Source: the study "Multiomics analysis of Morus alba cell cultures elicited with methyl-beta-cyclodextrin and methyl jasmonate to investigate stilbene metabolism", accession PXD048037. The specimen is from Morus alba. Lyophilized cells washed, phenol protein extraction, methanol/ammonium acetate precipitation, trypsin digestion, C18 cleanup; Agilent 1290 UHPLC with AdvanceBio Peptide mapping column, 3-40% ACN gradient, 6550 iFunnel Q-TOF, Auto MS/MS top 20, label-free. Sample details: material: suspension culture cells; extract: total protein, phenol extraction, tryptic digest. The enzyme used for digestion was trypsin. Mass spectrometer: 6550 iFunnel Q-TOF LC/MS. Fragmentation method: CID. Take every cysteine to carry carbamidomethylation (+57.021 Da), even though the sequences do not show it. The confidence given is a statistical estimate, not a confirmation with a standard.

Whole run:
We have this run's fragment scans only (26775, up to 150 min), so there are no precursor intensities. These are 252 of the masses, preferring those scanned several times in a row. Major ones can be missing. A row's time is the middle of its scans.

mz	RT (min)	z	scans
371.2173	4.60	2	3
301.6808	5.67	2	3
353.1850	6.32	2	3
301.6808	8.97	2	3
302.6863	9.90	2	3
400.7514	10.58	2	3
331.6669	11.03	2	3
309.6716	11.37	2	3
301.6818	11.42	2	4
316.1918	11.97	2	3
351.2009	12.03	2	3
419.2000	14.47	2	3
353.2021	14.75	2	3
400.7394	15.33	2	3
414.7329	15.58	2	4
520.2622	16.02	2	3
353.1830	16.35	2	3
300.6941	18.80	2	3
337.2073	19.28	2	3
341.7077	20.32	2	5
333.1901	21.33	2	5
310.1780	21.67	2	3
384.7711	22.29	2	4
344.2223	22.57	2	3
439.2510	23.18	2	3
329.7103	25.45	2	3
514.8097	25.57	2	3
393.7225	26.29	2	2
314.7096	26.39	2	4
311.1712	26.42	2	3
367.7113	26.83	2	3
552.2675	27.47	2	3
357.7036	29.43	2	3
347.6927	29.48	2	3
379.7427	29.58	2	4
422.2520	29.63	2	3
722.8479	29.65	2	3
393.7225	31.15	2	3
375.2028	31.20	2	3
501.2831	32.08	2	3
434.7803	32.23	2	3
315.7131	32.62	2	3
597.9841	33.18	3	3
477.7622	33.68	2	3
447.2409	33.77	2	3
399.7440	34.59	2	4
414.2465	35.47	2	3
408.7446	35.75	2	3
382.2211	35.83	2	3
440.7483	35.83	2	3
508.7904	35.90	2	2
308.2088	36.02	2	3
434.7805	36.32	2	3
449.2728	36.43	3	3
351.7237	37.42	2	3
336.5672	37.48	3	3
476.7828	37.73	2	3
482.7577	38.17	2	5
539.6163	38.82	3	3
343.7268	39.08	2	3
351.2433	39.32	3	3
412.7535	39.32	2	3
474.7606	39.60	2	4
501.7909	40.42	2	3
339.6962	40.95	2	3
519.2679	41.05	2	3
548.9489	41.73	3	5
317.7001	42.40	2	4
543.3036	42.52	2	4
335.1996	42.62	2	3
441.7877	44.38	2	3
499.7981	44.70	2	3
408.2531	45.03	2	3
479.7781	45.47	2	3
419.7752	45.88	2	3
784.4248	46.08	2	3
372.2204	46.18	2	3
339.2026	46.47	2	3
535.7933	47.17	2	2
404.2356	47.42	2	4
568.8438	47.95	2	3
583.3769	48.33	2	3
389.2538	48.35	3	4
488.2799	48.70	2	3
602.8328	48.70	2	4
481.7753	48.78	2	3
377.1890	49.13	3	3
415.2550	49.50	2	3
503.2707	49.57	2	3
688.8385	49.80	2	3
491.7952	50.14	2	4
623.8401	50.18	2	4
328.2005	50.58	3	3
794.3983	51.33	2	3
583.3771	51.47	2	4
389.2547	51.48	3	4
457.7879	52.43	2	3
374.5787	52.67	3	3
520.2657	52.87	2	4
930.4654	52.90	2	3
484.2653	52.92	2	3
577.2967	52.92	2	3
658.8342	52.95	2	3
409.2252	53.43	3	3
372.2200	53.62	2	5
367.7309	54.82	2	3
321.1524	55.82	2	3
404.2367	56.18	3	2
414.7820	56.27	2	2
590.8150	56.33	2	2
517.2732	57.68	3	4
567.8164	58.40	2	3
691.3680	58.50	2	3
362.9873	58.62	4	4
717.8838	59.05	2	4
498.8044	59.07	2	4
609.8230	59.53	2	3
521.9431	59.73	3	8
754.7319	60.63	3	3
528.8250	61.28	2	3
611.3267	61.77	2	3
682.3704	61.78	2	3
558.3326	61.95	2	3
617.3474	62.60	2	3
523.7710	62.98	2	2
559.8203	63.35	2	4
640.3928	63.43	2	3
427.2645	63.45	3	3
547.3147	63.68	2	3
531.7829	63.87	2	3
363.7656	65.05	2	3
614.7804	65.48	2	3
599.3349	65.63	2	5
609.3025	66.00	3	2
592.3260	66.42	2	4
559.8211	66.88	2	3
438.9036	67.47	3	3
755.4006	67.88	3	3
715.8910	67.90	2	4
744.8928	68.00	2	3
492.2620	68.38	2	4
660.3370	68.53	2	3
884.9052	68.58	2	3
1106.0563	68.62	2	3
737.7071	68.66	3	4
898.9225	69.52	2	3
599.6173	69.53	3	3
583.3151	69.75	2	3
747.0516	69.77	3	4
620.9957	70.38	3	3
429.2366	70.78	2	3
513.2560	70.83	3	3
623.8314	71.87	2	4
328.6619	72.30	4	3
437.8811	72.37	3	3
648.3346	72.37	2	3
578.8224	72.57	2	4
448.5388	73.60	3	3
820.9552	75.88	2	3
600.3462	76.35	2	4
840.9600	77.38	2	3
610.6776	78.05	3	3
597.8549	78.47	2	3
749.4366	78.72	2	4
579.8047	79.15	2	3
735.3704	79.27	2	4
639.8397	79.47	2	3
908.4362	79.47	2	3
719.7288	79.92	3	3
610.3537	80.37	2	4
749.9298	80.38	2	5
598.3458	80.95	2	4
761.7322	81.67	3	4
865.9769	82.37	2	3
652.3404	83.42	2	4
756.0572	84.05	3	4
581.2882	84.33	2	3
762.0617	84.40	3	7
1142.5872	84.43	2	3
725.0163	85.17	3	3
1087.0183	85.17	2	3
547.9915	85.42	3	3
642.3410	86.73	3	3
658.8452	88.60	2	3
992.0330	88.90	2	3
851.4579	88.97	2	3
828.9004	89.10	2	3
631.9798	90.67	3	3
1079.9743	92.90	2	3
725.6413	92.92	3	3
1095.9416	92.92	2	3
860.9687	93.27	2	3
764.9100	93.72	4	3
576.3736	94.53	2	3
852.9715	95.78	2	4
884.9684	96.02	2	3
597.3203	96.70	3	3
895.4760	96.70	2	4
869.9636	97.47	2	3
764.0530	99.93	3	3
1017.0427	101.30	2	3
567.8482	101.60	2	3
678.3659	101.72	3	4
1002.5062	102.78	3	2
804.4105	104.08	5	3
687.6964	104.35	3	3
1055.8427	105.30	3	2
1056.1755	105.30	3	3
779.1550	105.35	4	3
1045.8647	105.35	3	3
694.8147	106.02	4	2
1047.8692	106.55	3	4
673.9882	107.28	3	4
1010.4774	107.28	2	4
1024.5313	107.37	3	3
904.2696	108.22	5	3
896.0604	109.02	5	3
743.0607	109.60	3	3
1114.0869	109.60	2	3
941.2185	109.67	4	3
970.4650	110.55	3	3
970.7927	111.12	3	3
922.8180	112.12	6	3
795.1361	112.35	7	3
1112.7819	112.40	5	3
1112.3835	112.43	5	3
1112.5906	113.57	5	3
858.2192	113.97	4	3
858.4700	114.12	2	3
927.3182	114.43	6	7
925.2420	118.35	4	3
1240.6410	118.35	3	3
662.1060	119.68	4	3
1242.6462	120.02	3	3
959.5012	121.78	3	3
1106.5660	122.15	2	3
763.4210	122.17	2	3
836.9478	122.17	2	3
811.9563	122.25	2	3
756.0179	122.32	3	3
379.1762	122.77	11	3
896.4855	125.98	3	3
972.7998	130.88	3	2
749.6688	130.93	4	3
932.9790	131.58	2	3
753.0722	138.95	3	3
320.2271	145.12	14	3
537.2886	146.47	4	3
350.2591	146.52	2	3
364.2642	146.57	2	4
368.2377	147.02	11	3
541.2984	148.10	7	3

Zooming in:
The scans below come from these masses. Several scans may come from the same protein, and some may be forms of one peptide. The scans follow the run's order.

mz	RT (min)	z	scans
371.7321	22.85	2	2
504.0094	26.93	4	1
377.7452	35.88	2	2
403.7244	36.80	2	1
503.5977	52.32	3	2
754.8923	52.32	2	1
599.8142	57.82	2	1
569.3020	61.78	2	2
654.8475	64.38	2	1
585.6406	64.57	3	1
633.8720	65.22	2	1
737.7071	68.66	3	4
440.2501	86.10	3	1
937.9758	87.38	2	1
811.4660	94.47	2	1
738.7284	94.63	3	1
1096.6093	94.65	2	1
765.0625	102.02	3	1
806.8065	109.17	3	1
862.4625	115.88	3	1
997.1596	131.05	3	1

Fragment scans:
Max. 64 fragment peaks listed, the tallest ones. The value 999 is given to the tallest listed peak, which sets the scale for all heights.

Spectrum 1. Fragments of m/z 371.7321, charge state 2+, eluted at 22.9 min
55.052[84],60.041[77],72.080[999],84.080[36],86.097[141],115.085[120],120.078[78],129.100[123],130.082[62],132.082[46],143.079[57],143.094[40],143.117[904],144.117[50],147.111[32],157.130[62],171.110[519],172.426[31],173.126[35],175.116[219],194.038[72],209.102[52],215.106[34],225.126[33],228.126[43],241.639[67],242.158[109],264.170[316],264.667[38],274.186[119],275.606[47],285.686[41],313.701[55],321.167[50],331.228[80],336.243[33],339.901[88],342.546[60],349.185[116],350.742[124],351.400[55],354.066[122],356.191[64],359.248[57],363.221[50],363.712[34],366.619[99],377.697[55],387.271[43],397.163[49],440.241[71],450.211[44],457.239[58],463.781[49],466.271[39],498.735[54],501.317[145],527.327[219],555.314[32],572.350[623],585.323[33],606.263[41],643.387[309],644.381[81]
Best match: VAANLVR 99%
Source protein: Proteasome subunit beta (L484_019878, W9S9W3, Morus notabilis)
Labelled peaks: 175.116 y1, 274.186 y2, 387.271 y3, 501.317 y4, 572.350 y5, 643.387 y6, 171.110 b2, 356.191 b4, 555.314 y5-NH3, 143.117 a2, 363.221 parent-NH3²⁺, 72.080 Imm-V, 86.097 Imm-L/I

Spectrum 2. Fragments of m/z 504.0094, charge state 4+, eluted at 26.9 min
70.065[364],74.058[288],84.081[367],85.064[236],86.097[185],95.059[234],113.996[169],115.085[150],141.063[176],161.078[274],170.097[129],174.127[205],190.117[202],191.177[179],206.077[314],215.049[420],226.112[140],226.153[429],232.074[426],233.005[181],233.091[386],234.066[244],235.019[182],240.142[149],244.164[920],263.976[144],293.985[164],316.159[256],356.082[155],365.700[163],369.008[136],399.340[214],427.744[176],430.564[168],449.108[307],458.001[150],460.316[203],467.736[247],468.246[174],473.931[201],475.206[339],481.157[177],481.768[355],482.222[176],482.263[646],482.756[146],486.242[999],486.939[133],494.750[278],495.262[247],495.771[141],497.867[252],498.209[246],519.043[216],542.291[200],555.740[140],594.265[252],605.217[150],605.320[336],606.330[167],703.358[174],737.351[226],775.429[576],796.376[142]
Best match: unknown

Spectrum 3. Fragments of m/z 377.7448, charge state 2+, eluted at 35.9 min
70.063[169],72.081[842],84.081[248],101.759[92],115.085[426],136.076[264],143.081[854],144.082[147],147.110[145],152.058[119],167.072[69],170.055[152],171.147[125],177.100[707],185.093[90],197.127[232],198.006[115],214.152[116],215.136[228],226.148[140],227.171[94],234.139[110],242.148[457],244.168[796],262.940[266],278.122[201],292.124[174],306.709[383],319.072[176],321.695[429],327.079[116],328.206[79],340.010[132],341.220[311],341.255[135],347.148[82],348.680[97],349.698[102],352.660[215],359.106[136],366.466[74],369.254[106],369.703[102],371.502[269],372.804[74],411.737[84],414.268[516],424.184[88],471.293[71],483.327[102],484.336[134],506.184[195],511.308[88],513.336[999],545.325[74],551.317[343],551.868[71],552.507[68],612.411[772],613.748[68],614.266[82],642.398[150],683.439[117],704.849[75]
Best match: (+43.01)-VVVVAPK 75%
Source protein: S1 motif domain-containing protein (L484_025009, W9QKH6, Morus notabilis), if the peptide is right
Labelled peaks: 244.168 y2, 414.268 y4, 513.336 y5, 612.411 y6, 306.709 y6²⁺, 143.081 b1, 242.148 b2, 341.220 b3, 115.085 a1, 214.152 a2, 70.063 Imm-P, 72.081 Imm-V, 84.081 Imm-K-NH3, 144.082 b1 13C

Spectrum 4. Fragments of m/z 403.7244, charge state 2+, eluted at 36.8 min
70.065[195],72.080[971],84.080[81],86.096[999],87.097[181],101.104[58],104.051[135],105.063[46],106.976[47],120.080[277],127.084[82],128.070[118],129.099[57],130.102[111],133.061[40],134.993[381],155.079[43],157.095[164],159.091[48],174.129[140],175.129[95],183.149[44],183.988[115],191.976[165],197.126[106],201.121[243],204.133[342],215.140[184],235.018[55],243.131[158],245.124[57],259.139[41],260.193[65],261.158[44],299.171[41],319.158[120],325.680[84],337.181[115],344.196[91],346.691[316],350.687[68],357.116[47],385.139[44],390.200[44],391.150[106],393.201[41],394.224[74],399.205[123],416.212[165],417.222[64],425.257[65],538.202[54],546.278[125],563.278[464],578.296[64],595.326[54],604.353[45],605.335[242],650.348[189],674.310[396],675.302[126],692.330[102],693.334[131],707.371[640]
Best match: VGFLEGGK 95%
Source protein: Trypsin (P00761, Sus scrofa), a common contaminant
Labelled peaks: 204.133 y2, 261.158 y3, 390.200 y4, 650.348 y6, 325.680 y6²⁺, 707.371 y7, 157.095 b2, 72.080 Imm-V, 84.080 Imm-K-NH3, 86.096 Imm-L/I, 120.080 Imm-F

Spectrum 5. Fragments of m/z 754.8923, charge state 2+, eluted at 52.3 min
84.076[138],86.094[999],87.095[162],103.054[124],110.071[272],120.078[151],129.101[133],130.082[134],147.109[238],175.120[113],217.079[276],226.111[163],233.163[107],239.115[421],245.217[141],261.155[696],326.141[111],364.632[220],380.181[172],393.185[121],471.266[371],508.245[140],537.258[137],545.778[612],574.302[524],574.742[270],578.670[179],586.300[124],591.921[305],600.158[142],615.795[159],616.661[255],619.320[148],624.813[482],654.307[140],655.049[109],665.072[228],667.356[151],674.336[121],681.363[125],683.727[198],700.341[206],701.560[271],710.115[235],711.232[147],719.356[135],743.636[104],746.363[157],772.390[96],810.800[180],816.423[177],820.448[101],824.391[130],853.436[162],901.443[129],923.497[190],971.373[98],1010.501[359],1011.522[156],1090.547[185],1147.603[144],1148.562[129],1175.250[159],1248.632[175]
Best match: FITHSVSFSEINK 99%
Source protein: Alcohol dehydrogenase 1 (L484_000865, W9SL73, Morus notabilis)
Labelled peaks: 923.497 y8, 1010.501 y9, 574.302 y10²⁺, 681.363 y12²⁺, 261.155 b2, 586.300 b5, 772.390 b7, 1248.632 b11, 624.813 b11²⁺, 129.101 y1-H2O, 667.356 b6-H2O, 901.443 b8-H2O, 233.163 a2, 746.363 parent-NH3²⁺, 86.094 Imm-L/I, 110.071 Imm-H

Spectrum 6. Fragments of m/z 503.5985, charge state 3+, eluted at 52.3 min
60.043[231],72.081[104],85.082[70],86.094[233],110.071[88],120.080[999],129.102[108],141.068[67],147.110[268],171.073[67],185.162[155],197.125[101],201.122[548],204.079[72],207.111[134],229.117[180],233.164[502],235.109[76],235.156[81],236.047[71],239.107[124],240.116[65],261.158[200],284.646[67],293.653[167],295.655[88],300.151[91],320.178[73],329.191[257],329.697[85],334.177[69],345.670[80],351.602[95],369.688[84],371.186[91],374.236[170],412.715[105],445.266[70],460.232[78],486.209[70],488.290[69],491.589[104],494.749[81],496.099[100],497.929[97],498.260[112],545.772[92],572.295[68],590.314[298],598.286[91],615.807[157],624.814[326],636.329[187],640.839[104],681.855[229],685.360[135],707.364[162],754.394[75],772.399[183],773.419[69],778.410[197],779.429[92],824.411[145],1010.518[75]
The same neutral mass as scan 5, at another charge and at about the same time. The peaks in common include that scan's b2, b7, b11²⁺ and y9.
Best match: FITHSVSFSEINK 99%
Source protein: Alcohol dehydrogenase 1 (L484_000865, W9SL73, Morus notabilis)
Labelled peaks: 147.110 y1, 374.236 y3, 590.314 y5, 295.655 y5²⁺, 824.411 y7, 412.715 y7²⁺, 1010.518 y9, 261.158 b2, 293.653 b5²⁺, 685.360 b6, 772.399 b7, 460.232 b8²⁺, 624.814 b11²⁺, 129.102 y1-H2O, 572.295 y5-H2O, 284.646 b5-H2O²⁺, 334.177 b6-H2O²⁺, 754.394 b7-H2O, 494.749 b9-H2O²⁺, 615.807 b11-H2O²⁺, 233.164 a2, 497.929 parent-NH3³⁺, 207.111 int. SF-CO, 235.109 int. SF, 72.081 Imm-V, 86.094 Imm-L/I, 110.071 Imm-H, 120.080 Imm-F, 498.260 parent-NH3³⁺ 13C

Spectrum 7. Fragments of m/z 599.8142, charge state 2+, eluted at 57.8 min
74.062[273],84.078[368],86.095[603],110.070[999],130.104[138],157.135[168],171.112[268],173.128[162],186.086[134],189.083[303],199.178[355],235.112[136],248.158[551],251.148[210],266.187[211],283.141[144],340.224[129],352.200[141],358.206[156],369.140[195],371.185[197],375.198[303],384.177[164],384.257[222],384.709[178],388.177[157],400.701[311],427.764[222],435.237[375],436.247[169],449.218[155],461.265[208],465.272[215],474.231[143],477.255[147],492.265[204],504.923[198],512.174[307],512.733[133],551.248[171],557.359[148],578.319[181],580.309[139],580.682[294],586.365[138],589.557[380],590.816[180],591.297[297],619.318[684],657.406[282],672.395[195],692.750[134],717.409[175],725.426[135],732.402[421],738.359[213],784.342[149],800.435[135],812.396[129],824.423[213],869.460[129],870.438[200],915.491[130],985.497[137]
Best match: DITHLPFAER 90%
Source protein: ACT domain-containing protein (L484_011796, W9S3U2, Morus notabilis)
Labelled peaks: 375.198 y3, 619.318 y5, 732.402 y6, 869.460 y7, 435.237 y7²⁺, 580.309 b5, 824.423 b7, 449.218 b4-H2O, 591.297 parent-NH3²⁺, 352.200 int. ITH, 86.095 Imm-L/I, 110.070 Imm-H

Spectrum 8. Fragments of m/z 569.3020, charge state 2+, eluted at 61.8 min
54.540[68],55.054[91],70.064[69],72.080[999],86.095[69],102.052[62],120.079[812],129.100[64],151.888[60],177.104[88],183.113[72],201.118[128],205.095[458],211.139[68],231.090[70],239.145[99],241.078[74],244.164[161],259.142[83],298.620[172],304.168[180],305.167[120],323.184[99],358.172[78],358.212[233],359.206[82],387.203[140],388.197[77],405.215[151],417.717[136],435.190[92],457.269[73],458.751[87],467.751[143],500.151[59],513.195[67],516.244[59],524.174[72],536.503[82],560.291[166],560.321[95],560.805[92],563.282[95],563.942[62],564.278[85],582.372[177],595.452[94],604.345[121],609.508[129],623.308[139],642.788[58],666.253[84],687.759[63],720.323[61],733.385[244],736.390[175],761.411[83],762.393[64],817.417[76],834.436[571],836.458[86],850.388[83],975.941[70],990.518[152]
Best match: FGVTEFVNPK 99%
Source protein: Alcohol dehydrogenase 1 (L484_000865, W9SL73, Morus notabilis)
Labelled peaks: 244.164 y2, 358.212 y3, 457.269 y4, 604.345 y5, 733.385 y6, 834.436 y7, 417.717 y7²⁺, 990.518 y9, 205.095 b2, 304.168 b3, 405.215 b4, 129.100 y1-H2O, 817.417 y7-NH3, 458.751 y8-NH3²⁺, 387.203 b4-H2O, 516.244 b5-H2O, 762.393 b7-H2O, 177.104 a2, 560.291 parent-H2O²⁺, 70.064 Imm-P, 72.080 Imm-V, 120.079 Imm-F

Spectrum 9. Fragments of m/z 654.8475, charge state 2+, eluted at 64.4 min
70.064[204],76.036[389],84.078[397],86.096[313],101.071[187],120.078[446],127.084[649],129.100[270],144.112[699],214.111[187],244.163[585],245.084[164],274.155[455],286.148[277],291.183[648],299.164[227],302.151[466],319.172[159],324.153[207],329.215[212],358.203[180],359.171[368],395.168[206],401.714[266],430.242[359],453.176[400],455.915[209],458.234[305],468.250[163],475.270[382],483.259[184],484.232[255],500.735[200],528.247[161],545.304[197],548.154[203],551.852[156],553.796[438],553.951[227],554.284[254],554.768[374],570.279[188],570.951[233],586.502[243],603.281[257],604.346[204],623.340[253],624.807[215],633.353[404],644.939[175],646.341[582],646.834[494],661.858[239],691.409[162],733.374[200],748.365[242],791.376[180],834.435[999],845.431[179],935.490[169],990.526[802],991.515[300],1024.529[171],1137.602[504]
Compared with scan 8, the neutral mass is about 171.09 Da heavier. Recurring here: that scan's y2, y3, y5, y6, y7 and y9. Shifted by that mass: that scan's b3 to 475.270 (b4 here).
Best match: K(+43.01)FGVTEFVNPK 90%
Source protein: Alcohol dehydrogenase 1 (L484_000865, W9SL73, Morus notabilis)
Labelled peaks: 244.163 y2, 358.203 y3, 604.346 y5, 733.374 y6, 834.435 y7, 990.526 y9, 1137.602 y10, 319.172 b2, 475.270 b4, 129.100 y1-H2O, 302.151 b2-NH3, 359.171 b3-NH3, 458.234 b4-NH3, 144.112 a1, 291.183 a2, 646.341 parent-NH3²⁺, 70.064 Imm-P, 120.078 Imm-F

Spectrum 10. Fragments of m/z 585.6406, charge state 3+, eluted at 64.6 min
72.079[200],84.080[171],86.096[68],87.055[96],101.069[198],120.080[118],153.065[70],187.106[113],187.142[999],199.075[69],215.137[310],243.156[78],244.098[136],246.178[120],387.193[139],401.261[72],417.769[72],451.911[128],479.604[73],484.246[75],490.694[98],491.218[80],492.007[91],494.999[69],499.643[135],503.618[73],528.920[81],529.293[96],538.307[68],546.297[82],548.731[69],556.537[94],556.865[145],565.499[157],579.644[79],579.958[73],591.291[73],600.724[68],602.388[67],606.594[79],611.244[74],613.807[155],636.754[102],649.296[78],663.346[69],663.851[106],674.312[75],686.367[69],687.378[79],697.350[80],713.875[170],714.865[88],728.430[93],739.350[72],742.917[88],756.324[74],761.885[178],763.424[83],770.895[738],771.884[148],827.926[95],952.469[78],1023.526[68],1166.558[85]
Best match: TLNTVWAQHLSEEVK 90%
Source protein: 60S ribosomal protein L3 (L484_004471, W9S5Y9, Morus notabilis)
Labelled peaks: 246.178 y2, 591.291 y5, 613.807 y10²⁺, 663.346 y11²⁺, 713.875 y12²⁺, 770.895 y13²⁺, 215.137 b2, 529.293 b5, 686.367 y6-H2O, 952.469 y8-NH3, 1023.526 y9-NH3, 761.885 y13-H2O²⁺, 697.350 b6-H2O, 187.142 a2, 579.644 parent-H2O³⁺, 579.958 parent-NH3³⁺, 72.079 Imm-V, 84.080 Imm-K-NH3, 86.096 Imm-L/I, 87.055 Imm-N, 663.851 y11²⁺ 13C

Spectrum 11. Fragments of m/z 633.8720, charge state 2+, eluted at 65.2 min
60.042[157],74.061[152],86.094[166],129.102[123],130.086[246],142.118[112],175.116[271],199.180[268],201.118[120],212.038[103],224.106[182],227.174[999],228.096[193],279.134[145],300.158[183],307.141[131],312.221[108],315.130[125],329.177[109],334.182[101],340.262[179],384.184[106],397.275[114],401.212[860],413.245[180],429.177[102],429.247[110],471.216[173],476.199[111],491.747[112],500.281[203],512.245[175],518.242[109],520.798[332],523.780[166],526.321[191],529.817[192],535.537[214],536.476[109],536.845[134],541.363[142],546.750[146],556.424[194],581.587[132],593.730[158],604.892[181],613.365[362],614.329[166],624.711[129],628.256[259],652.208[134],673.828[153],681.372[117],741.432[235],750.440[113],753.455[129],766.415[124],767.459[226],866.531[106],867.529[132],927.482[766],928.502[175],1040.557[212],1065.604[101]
Best match: LLIGEQIVPER 99%
Source protein: Proteasome assembly chaperone 1 (L484_026535, W9RAT3, Morus notabilis)
Labelled peaks: 175.116 y1, 401.212 y3, 500.281 y4, 613.365 y5, 741.432 y6, 927.482 y8, 1040.557 y9, 520.798 y9²⁺, 227.174 b2, 340.262 b3, 397.275 b4, 526.321 b5, 767.459 b7, 866.531 b8, 384.184 y3-NH3, 750.440 b7-NH3, 199.180 a2, 315.130 int. GEQ, 86.094 Imm-L/I

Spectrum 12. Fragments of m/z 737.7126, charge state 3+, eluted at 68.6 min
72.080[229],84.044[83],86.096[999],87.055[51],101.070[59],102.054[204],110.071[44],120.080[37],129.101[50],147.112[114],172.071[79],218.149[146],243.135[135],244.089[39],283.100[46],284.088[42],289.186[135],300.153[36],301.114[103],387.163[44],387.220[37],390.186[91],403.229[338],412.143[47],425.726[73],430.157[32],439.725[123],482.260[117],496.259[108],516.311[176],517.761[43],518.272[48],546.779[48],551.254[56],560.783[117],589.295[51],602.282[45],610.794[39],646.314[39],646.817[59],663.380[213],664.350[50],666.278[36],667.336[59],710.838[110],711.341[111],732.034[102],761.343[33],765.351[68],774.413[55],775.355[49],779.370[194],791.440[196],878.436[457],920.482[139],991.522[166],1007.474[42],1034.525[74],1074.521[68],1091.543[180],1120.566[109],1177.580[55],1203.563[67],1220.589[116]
Best match: LGEHNIDVLEGNEQFINAAK 90%
Source protein: Trypsin (P00761, Sus scrofa), a common contaminant
Labelled peaks: 147.112 y1, 218.149 y2, 289.186 y3, 403.229 y4, 516.311 y5, 663.380 y6, 791.440 y7, 920.482 y8, 1034.525 y9, 517.761 y9²⁺, 1091.543 y10, 1220.589 y11, 610.794 y11²⁺, 667.336 y12²⁺, 300.153 b3, 551.254 b5, 779.370 b7, 390.186 b7²⁺, 878.436 b8, 439.725 b8²⁺, 991.522 b9, 496.259 b9²⁺, 1120.566 b10, 560.783 b10²⁺, 1177.580 b11, 589.295 b11²⁺, 646.314 b12²⁺, 710.838 b13²⁺, 129.101 y1-H2O, 774.413 y7-NH3, 1074.521 y10-NH3, 1203.563 y11-NH3, 602.282 y11-NH3²⁺, 761.343 b7-H2O, 732.034 parent-NH3³⁺, 172.071 int. GN, 243.135 int. LE, 283.100 int. EGN-H2O, 301.114 int. EGN, 430.157 int. EGNE, 72.080 Imm-V, 84.044 Imm-E-H2O, 86.096 Imm-L/I, 87.055 Imm-N, 101.070 Imm-Q, 102.054 Imm-E, 110.071 Imm-H, 120.080 Imm-F, 646.817 b12²⁺ 13C, 711.341 b13²⁺ 13C

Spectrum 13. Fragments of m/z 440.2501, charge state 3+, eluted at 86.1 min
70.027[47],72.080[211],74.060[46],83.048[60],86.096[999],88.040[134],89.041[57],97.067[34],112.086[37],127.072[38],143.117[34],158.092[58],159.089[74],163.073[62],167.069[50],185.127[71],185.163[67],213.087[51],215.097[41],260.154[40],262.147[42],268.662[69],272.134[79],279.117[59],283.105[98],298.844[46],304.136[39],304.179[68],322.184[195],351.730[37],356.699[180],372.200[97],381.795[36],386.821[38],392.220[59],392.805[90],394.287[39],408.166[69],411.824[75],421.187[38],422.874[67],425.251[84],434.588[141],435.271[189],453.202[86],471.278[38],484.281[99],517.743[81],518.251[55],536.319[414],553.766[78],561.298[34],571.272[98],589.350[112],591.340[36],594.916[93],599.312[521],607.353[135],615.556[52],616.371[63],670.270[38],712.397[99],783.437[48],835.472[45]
Best match: RDVLDIATIFR 90%
Source protein: ACT domain-containing protein (L484_011796, W9S3U2, Morus notabilis)
Labelled peaks: 322.184 y2, 435.271 y3, 536.319 y4, 268.662 y4²⁺, 607.353 y5, 304.179 y5²⁺, 835.472 y7, 272.134 b2, 484.281 b4, 599.312 b5, 712.397 b6, 356.699 b6²⁺, 783.437 b7, 392.220 b7²⁺, 158.092 y1-NH3, 260.154 y4-NH3²⁺, 589.350 y5-H2O, 185.127 int. IA, 72.080 Imm-V, 74.060 Imm-T, 86.096 Imm-L/I, 88.040 Imm-D, 112.086 Imm-R-NH3

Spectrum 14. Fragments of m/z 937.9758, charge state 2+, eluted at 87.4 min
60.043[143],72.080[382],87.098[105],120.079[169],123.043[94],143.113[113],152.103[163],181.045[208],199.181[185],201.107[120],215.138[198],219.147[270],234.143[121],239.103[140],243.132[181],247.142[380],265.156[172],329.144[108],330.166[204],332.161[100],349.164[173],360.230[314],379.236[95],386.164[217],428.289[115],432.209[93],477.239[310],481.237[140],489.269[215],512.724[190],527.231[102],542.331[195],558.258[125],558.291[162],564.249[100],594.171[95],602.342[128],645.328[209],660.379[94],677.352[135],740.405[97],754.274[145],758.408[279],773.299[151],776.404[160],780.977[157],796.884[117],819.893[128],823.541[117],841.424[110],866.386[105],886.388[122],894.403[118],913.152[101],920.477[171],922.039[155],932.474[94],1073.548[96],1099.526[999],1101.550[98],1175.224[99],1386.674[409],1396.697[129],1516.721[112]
Best match: VFLESSLPVVEYYDSK 90%
Source protein: UMP-CMP kinase (L484_023892, W9RFW9, Morus notabilis)
Labelled peaks: 234.143 y2, 1099.526 y9, 1386.674 y12, 247.142 b2, 360.230 b3, 489.269 b4, 776.404 b7, 886.388 y7-NH3, 558.291 b5-H2O, 645.328 b6-H2O, 758.408 b7-H2O, 219.147 a2, 330.166 int. LES, 72.080 Imm-V, 120.079 Imm-F

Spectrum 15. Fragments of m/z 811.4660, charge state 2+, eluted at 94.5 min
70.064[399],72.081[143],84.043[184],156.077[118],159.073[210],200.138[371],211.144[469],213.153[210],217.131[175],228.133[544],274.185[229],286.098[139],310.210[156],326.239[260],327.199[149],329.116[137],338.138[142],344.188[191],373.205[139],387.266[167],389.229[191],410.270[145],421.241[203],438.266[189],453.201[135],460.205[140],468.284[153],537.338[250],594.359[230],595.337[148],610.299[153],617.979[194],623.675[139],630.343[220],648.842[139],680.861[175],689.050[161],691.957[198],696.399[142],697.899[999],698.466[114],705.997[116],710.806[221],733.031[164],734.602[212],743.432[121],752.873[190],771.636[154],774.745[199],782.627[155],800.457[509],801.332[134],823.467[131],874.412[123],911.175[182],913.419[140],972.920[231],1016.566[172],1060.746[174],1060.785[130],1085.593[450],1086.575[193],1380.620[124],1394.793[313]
Best match: NLPLVGEVGLGADLVR 99%
Source protein: 11S seed storage protein (L484_010853, W9SME0, Morus notabilis)
Labelled peaks: 274.185 y2, 387.266 y3, 630.343 y6, 743.432 y7, 800.457 y8, 1085.593 y11, 1394.793 y14, 697.899 y14²⁺, 228.133 b2, 438.266 b4, 537.338 b5, 594.359 b6, 421.241 b4-NH3, 200.138 a2, 310.210 int. PLV, 327.199 int. VGLG, 595.337 int. PLVGEV, 70.064 Imm-P, 72.081 Imm-V, 84.043 Imm-E-H2O

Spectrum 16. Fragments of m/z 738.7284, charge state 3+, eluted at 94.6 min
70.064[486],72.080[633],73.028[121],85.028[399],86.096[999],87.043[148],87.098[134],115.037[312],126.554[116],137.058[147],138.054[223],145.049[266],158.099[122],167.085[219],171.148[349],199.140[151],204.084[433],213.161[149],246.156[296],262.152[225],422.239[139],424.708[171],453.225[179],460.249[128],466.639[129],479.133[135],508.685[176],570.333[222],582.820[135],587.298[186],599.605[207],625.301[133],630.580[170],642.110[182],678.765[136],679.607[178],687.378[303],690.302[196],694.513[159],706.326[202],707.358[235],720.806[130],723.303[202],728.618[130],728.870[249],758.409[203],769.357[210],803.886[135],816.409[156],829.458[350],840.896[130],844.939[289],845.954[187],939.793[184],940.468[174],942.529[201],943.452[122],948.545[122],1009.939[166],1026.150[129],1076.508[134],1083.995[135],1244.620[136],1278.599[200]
Best match: VVDLVGDQDIPVIAAGGIVDAR with a sodium ion in place of a proton (+21.982 Da) (unlocalised) 40%
Source protein: Putative nitronate monooxygenase (L484_010808, W9SAP4, Morus notabilis), if the peptide is right
Labelled peaks: 246.156 y2, 460.249 y4, 687.378 y7, 758.409 y8, 829.458 y9, 942.529 y10, 816.409 y16²⁺, 844.939 y17²⁺, 1076.508 b10, 171.148 a2, 70.064 Imm-P, 72.080 Imm-V, 86.096 Imm-L/I, 87.098 Imm-L/I 13C

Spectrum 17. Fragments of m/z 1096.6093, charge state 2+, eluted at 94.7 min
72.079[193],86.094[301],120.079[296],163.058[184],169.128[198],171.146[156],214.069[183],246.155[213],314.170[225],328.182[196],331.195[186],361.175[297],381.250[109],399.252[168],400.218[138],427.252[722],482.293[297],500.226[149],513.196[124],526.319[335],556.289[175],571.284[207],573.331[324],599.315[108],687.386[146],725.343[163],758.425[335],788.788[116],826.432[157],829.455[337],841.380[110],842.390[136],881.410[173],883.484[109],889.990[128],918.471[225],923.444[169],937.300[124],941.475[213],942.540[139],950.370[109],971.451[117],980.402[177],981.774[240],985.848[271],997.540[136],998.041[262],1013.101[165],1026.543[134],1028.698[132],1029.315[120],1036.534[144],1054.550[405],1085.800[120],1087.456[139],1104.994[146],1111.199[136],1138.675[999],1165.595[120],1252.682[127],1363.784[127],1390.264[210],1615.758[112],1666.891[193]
Best match: VVDLVGDQDIPVIAAGGIVDAR 90%
Source protein: Putative nitronate monooxygenase (L484_010808, W9SAP4, Morus notabilis)
Labelled peaks: 246.155 y2, 573.331 y5, 687.386 y7, 758.425 y8, 829.455 y9, 942.540 y10, 1138.675 y12, 1666.891 y17, 883.484 y18²⁺, 997.540 y20²⁺, 314.170 b3, 427.252 b4, 526.319 b5, 826.432 b8, 941.475 b9, 1054.550 b10, 923.444 b9-H2O, 1036.534 b10-H2O, 171.146 a2, 381.250 int. PVIA, 72.079 Imm-V, 86.094 Imm-L/I, 998.041 y20²⁺ 13C

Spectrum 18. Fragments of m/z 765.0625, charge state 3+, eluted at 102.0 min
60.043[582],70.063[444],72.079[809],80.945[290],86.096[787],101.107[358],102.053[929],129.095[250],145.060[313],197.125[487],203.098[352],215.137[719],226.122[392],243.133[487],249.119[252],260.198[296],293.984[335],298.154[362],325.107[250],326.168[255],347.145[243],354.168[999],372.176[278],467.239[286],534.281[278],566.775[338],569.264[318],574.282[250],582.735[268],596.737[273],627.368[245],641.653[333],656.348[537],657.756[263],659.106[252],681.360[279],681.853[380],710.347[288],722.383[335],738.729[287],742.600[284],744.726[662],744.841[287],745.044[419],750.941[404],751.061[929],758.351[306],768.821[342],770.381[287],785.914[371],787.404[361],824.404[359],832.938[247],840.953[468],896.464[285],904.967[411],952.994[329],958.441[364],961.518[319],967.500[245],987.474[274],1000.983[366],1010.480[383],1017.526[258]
Best match: ELELEK(+43.01)FITHSVSFSEINK 30% or ELELEKFITHSVSFSEINK(+43.01) 5%
Source protein: Alcohol dehydrogenase 1 (L484_000865, W9SL73, Morus notabilis), if the peptide is right
Labelled peaks, taking the likeliest candidate: 824.404 y7, 574.282 y10²⁺, 681.360 y12²⁺, 904.967 y15²⁺, 961.518 y16²⁺, 243.133 b2, 372.176 b3, 896.464 y15-NH3²⁺, 952.994 y16-NH3²⁺, 1017.526 y17-NH3²⁺, 354.168 b3-H2O, 770.381 b13-NH3²⁺, 102.053 a1, 215.137 a2, 60.043 Imm-S, 72.079 Imm-V, 86.096 Imm-L/I, 101.107 Imm-K

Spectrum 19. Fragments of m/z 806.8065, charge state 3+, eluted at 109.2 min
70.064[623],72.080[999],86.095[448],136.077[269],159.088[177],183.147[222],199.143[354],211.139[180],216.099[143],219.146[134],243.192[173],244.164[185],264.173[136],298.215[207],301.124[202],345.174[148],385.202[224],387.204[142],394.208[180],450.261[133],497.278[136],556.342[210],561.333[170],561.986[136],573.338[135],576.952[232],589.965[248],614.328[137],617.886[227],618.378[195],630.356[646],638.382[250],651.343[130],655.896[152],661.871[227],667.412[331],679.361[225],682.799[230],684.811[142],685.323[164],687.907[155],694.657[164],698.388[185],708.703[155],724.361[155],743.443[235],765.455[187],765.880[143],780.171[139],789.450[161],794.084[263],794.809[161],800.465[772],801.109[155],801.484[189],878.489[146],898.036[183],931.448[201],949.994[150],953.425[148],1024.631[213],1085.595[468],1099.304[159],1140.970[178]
Against scan 15, the neutral mass is about 796.48 Da heavier. The peaks in common include scan 15's y6, y7, y8 and y11. Moved by the same mass: scan 15's b2 to 1024.631 (b9 here).
Best match: VVVLNTK(+43.01)NLPLVGEVGLGADLVR 85%
Source protein: 11S seed storage protein (L484_010853, W9SME0, Morus notabilis)
Labelled peaks: 573.338 y5, 630.356 y6, 743.443 y7, 800.465 y8, 450.261 y9²⁺, 1085.595 y11, 199.143 b2, 298.215 b3, 1024.631 b9, 561.333 b10²⁺, 617.886 b11²⁺, 667.412 b12²⁺, 216.099 int. NT, 70.064 Imm-P, 72.080 Imm-V, 86.095 Imm-L/I

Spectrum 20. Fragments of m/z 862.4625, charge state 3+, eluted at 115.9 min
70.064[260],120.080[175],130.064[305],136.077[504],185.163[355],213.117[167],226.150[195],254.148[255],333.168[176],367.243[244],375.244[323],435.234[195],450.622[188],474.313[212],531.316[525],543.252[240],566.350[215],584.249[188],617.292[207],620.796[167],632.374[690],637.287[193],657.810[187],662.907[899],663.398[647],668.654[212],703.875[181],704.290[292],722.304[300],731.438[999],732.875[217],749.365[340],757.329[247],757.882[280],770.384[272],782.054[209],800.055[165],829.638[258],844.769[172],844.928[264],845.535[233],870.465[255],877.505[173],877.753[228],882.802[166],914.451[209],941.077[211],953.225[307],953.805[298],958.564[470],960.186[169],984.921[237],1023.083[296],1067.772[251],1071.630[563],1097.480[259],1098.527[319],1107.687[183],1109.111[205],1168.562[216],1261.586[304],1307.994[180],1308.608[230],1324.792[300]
Best match: SHTLSMLVNDYPGVLNIVTGVISR 90%
Source protein: ACT domain-containing protein (L484_011796, W9S3U2, Morus notabilis)
Labelled peaks: 474.313 y4, 531.316 y5, 632.374 y6, 731.438 y7, 958.564 y9, 1324.792 y13, 662.907 y13²⁺, 770.384 b7, 435.234 b8²⁺, 1098.527 b10, 1261.586 b11, 757.882 b14²⁺, 749.365 b14-NH3²⁺, 254.148 int. PGV, 70.064 Imm-P, 136.077 Imm-Y

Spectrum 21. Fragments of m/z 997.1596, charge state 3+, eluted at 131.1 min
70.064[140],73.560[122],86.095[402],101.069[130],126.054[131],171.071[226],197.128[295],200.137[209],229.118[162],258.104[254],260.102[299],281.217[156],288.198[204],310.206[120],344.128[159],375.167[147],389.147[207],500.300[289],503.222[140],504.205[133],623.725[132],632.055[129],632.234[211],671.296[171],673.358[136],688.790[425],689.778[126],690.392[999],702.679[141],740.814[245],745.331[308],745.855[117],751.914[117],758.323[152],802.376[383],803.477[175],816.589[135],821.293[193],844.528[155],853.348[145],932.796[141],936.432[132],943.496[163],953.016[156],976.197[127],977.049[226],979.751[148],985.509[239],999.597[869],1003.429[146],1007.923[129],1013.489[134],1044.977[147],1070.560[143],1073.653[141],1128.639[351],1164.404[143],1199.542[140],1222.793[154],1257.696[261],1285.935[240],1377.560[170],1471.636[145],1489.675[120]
Best match: TLCEDSDPMDVLILMQEPVLPGTFLR 90%
Source protein: a variant or close relative of inorganic diphosphatase (L484_008915, W9RSX5, Morus notabilis)
Labelled peaks: 288.198 y2, 690.392 y6, 803.477 y7, 999.597 y9, 500.300 y9²⁺, 1128.639 y10, 375.167 b3, 504.205 b4, 821.293 b7, 1164.404 b10, 1489.675 b13, 673.358 y6-NH3, 197.128 b2-H2O, 1471.636 b13-H2O, 344.128 int. DPM, 389.147 int. MQE, 70.064 Imm-P, 86.095 Imm-L/I, 101.069 Imm-Q

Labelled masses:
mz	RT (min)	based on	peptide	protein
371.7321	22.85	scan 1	VAANLVR	Proteasome subunit beta (W9S9W3)
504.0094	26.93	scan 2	unassigned	-
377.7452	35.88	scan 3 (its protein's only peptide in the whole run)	(+43.01)-VVVVAPK (uncertain)	S1 motif domain-containing protein (W9QKH6), if the peptide is right (rests on one peptide)
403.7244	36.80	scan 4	VGFLEGGK	Trypsin (P00761) of Sus scrofa, a contaminant
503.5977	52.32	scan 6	FITHSVSFSEINK	Alcohol dehydrogenase 1 (W9SL73)
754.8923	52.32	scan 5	FITHSVSFSEINK	Alcohol dehydrogenase 1 (W9SL73)
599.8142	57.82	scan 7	DITHLPFAER	ACT domain-containing protein (W9S3U2)
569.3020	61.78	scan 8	FGVTEFVNPK	Alcohol dehydrogenase 1 (W9SL73)
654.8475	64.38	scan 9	K(+43.01)FGVTEFVNPK	Alcohol dehydrogenase 1 (W9SL73)
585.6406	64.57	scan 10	TLNTVWAQHLSEEVK	60S ribosomal protein L3 (W9S5Y9)
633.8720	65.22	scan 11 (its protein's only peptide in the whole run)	LLIGEQIVPER	Proteasome assembly chaperone 1 (W9RAT3) (rests on one peptide)
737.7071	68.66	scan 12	LGEHNIDVLEGNEQFINAAK	Trypsin (P00761) of Sus scrofa, a contaminant
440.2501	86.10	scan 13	RDVLDIATIFR	ACT domain-containing protein (W9S3U2)
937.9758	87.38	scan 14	VFLESSLPVVEYYDSK	UMP-CMP kinase (W9RFW9)
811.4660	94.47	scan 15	NLPLVGEVGLGADLVR	11S seed storage protein (W9SME0)
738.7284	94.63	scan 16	VVDLVGDQDIPVIAAGGIVDAR and a sodium ion in place of a proton (+21.982 Da), position not fixed by the fragments (only a guess)	Putative nitronate monooxygenase (W9SAP4), if the peptide is right
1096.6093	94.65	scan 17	VVDLVGDQDIPVIAAGGIVDAR	Putative nitronate monooxygenase (W9SAP4)
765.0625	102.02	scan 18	ELELEK(+43.01)FITHSVSFSEINK (only a guess)	Alcohol dehydrogenase 1 (W9SL73), if the peptide is right
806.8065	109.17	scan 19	VVVLNTK(+43.01)NLPLVGEVGLGADLVR	11S seed storage protein (W9SME0)
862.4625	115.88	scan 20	SHTLSMLVNDYPGVLNIVTGVISR	ACT domain-containing protein (W9S3U2)
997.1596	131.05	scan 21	TLCEDSDPMDVLILMQEPVLPGTFLR	a variant or close relative of inorganic diphosphatase (W9RSX5)

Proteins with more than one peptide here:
- Scans 4 and 12: 2 peptides of Trypsin (P00761, Sus scrofa), a common contaminant. These scans cover residues 58-77 and 171-178 of its 231 residues.
- Scans 5, 6, 8 and 9: 3 peptides of Alcohol dehydrogenase 1 (L484_000865, W9SL73, Morus notabilis). These scans cover residues 238-248 and 376-388 of its 441 residues. Scan 18 may belong here too.
- Scans 7, 13 and 20: 3 peptides of ACT domain-containing protein (L484_011796, W9S3U2, Morus notabilis). These scans cover residues 328-351, 413-422 and 437-447 of its 512 residues.
- Scans 15 and 19: 2 peptides of 11S seed storage protein (L484_010853, W9SME0, Morus notabilis). These scans cover residues 207-229 of its 356 residues.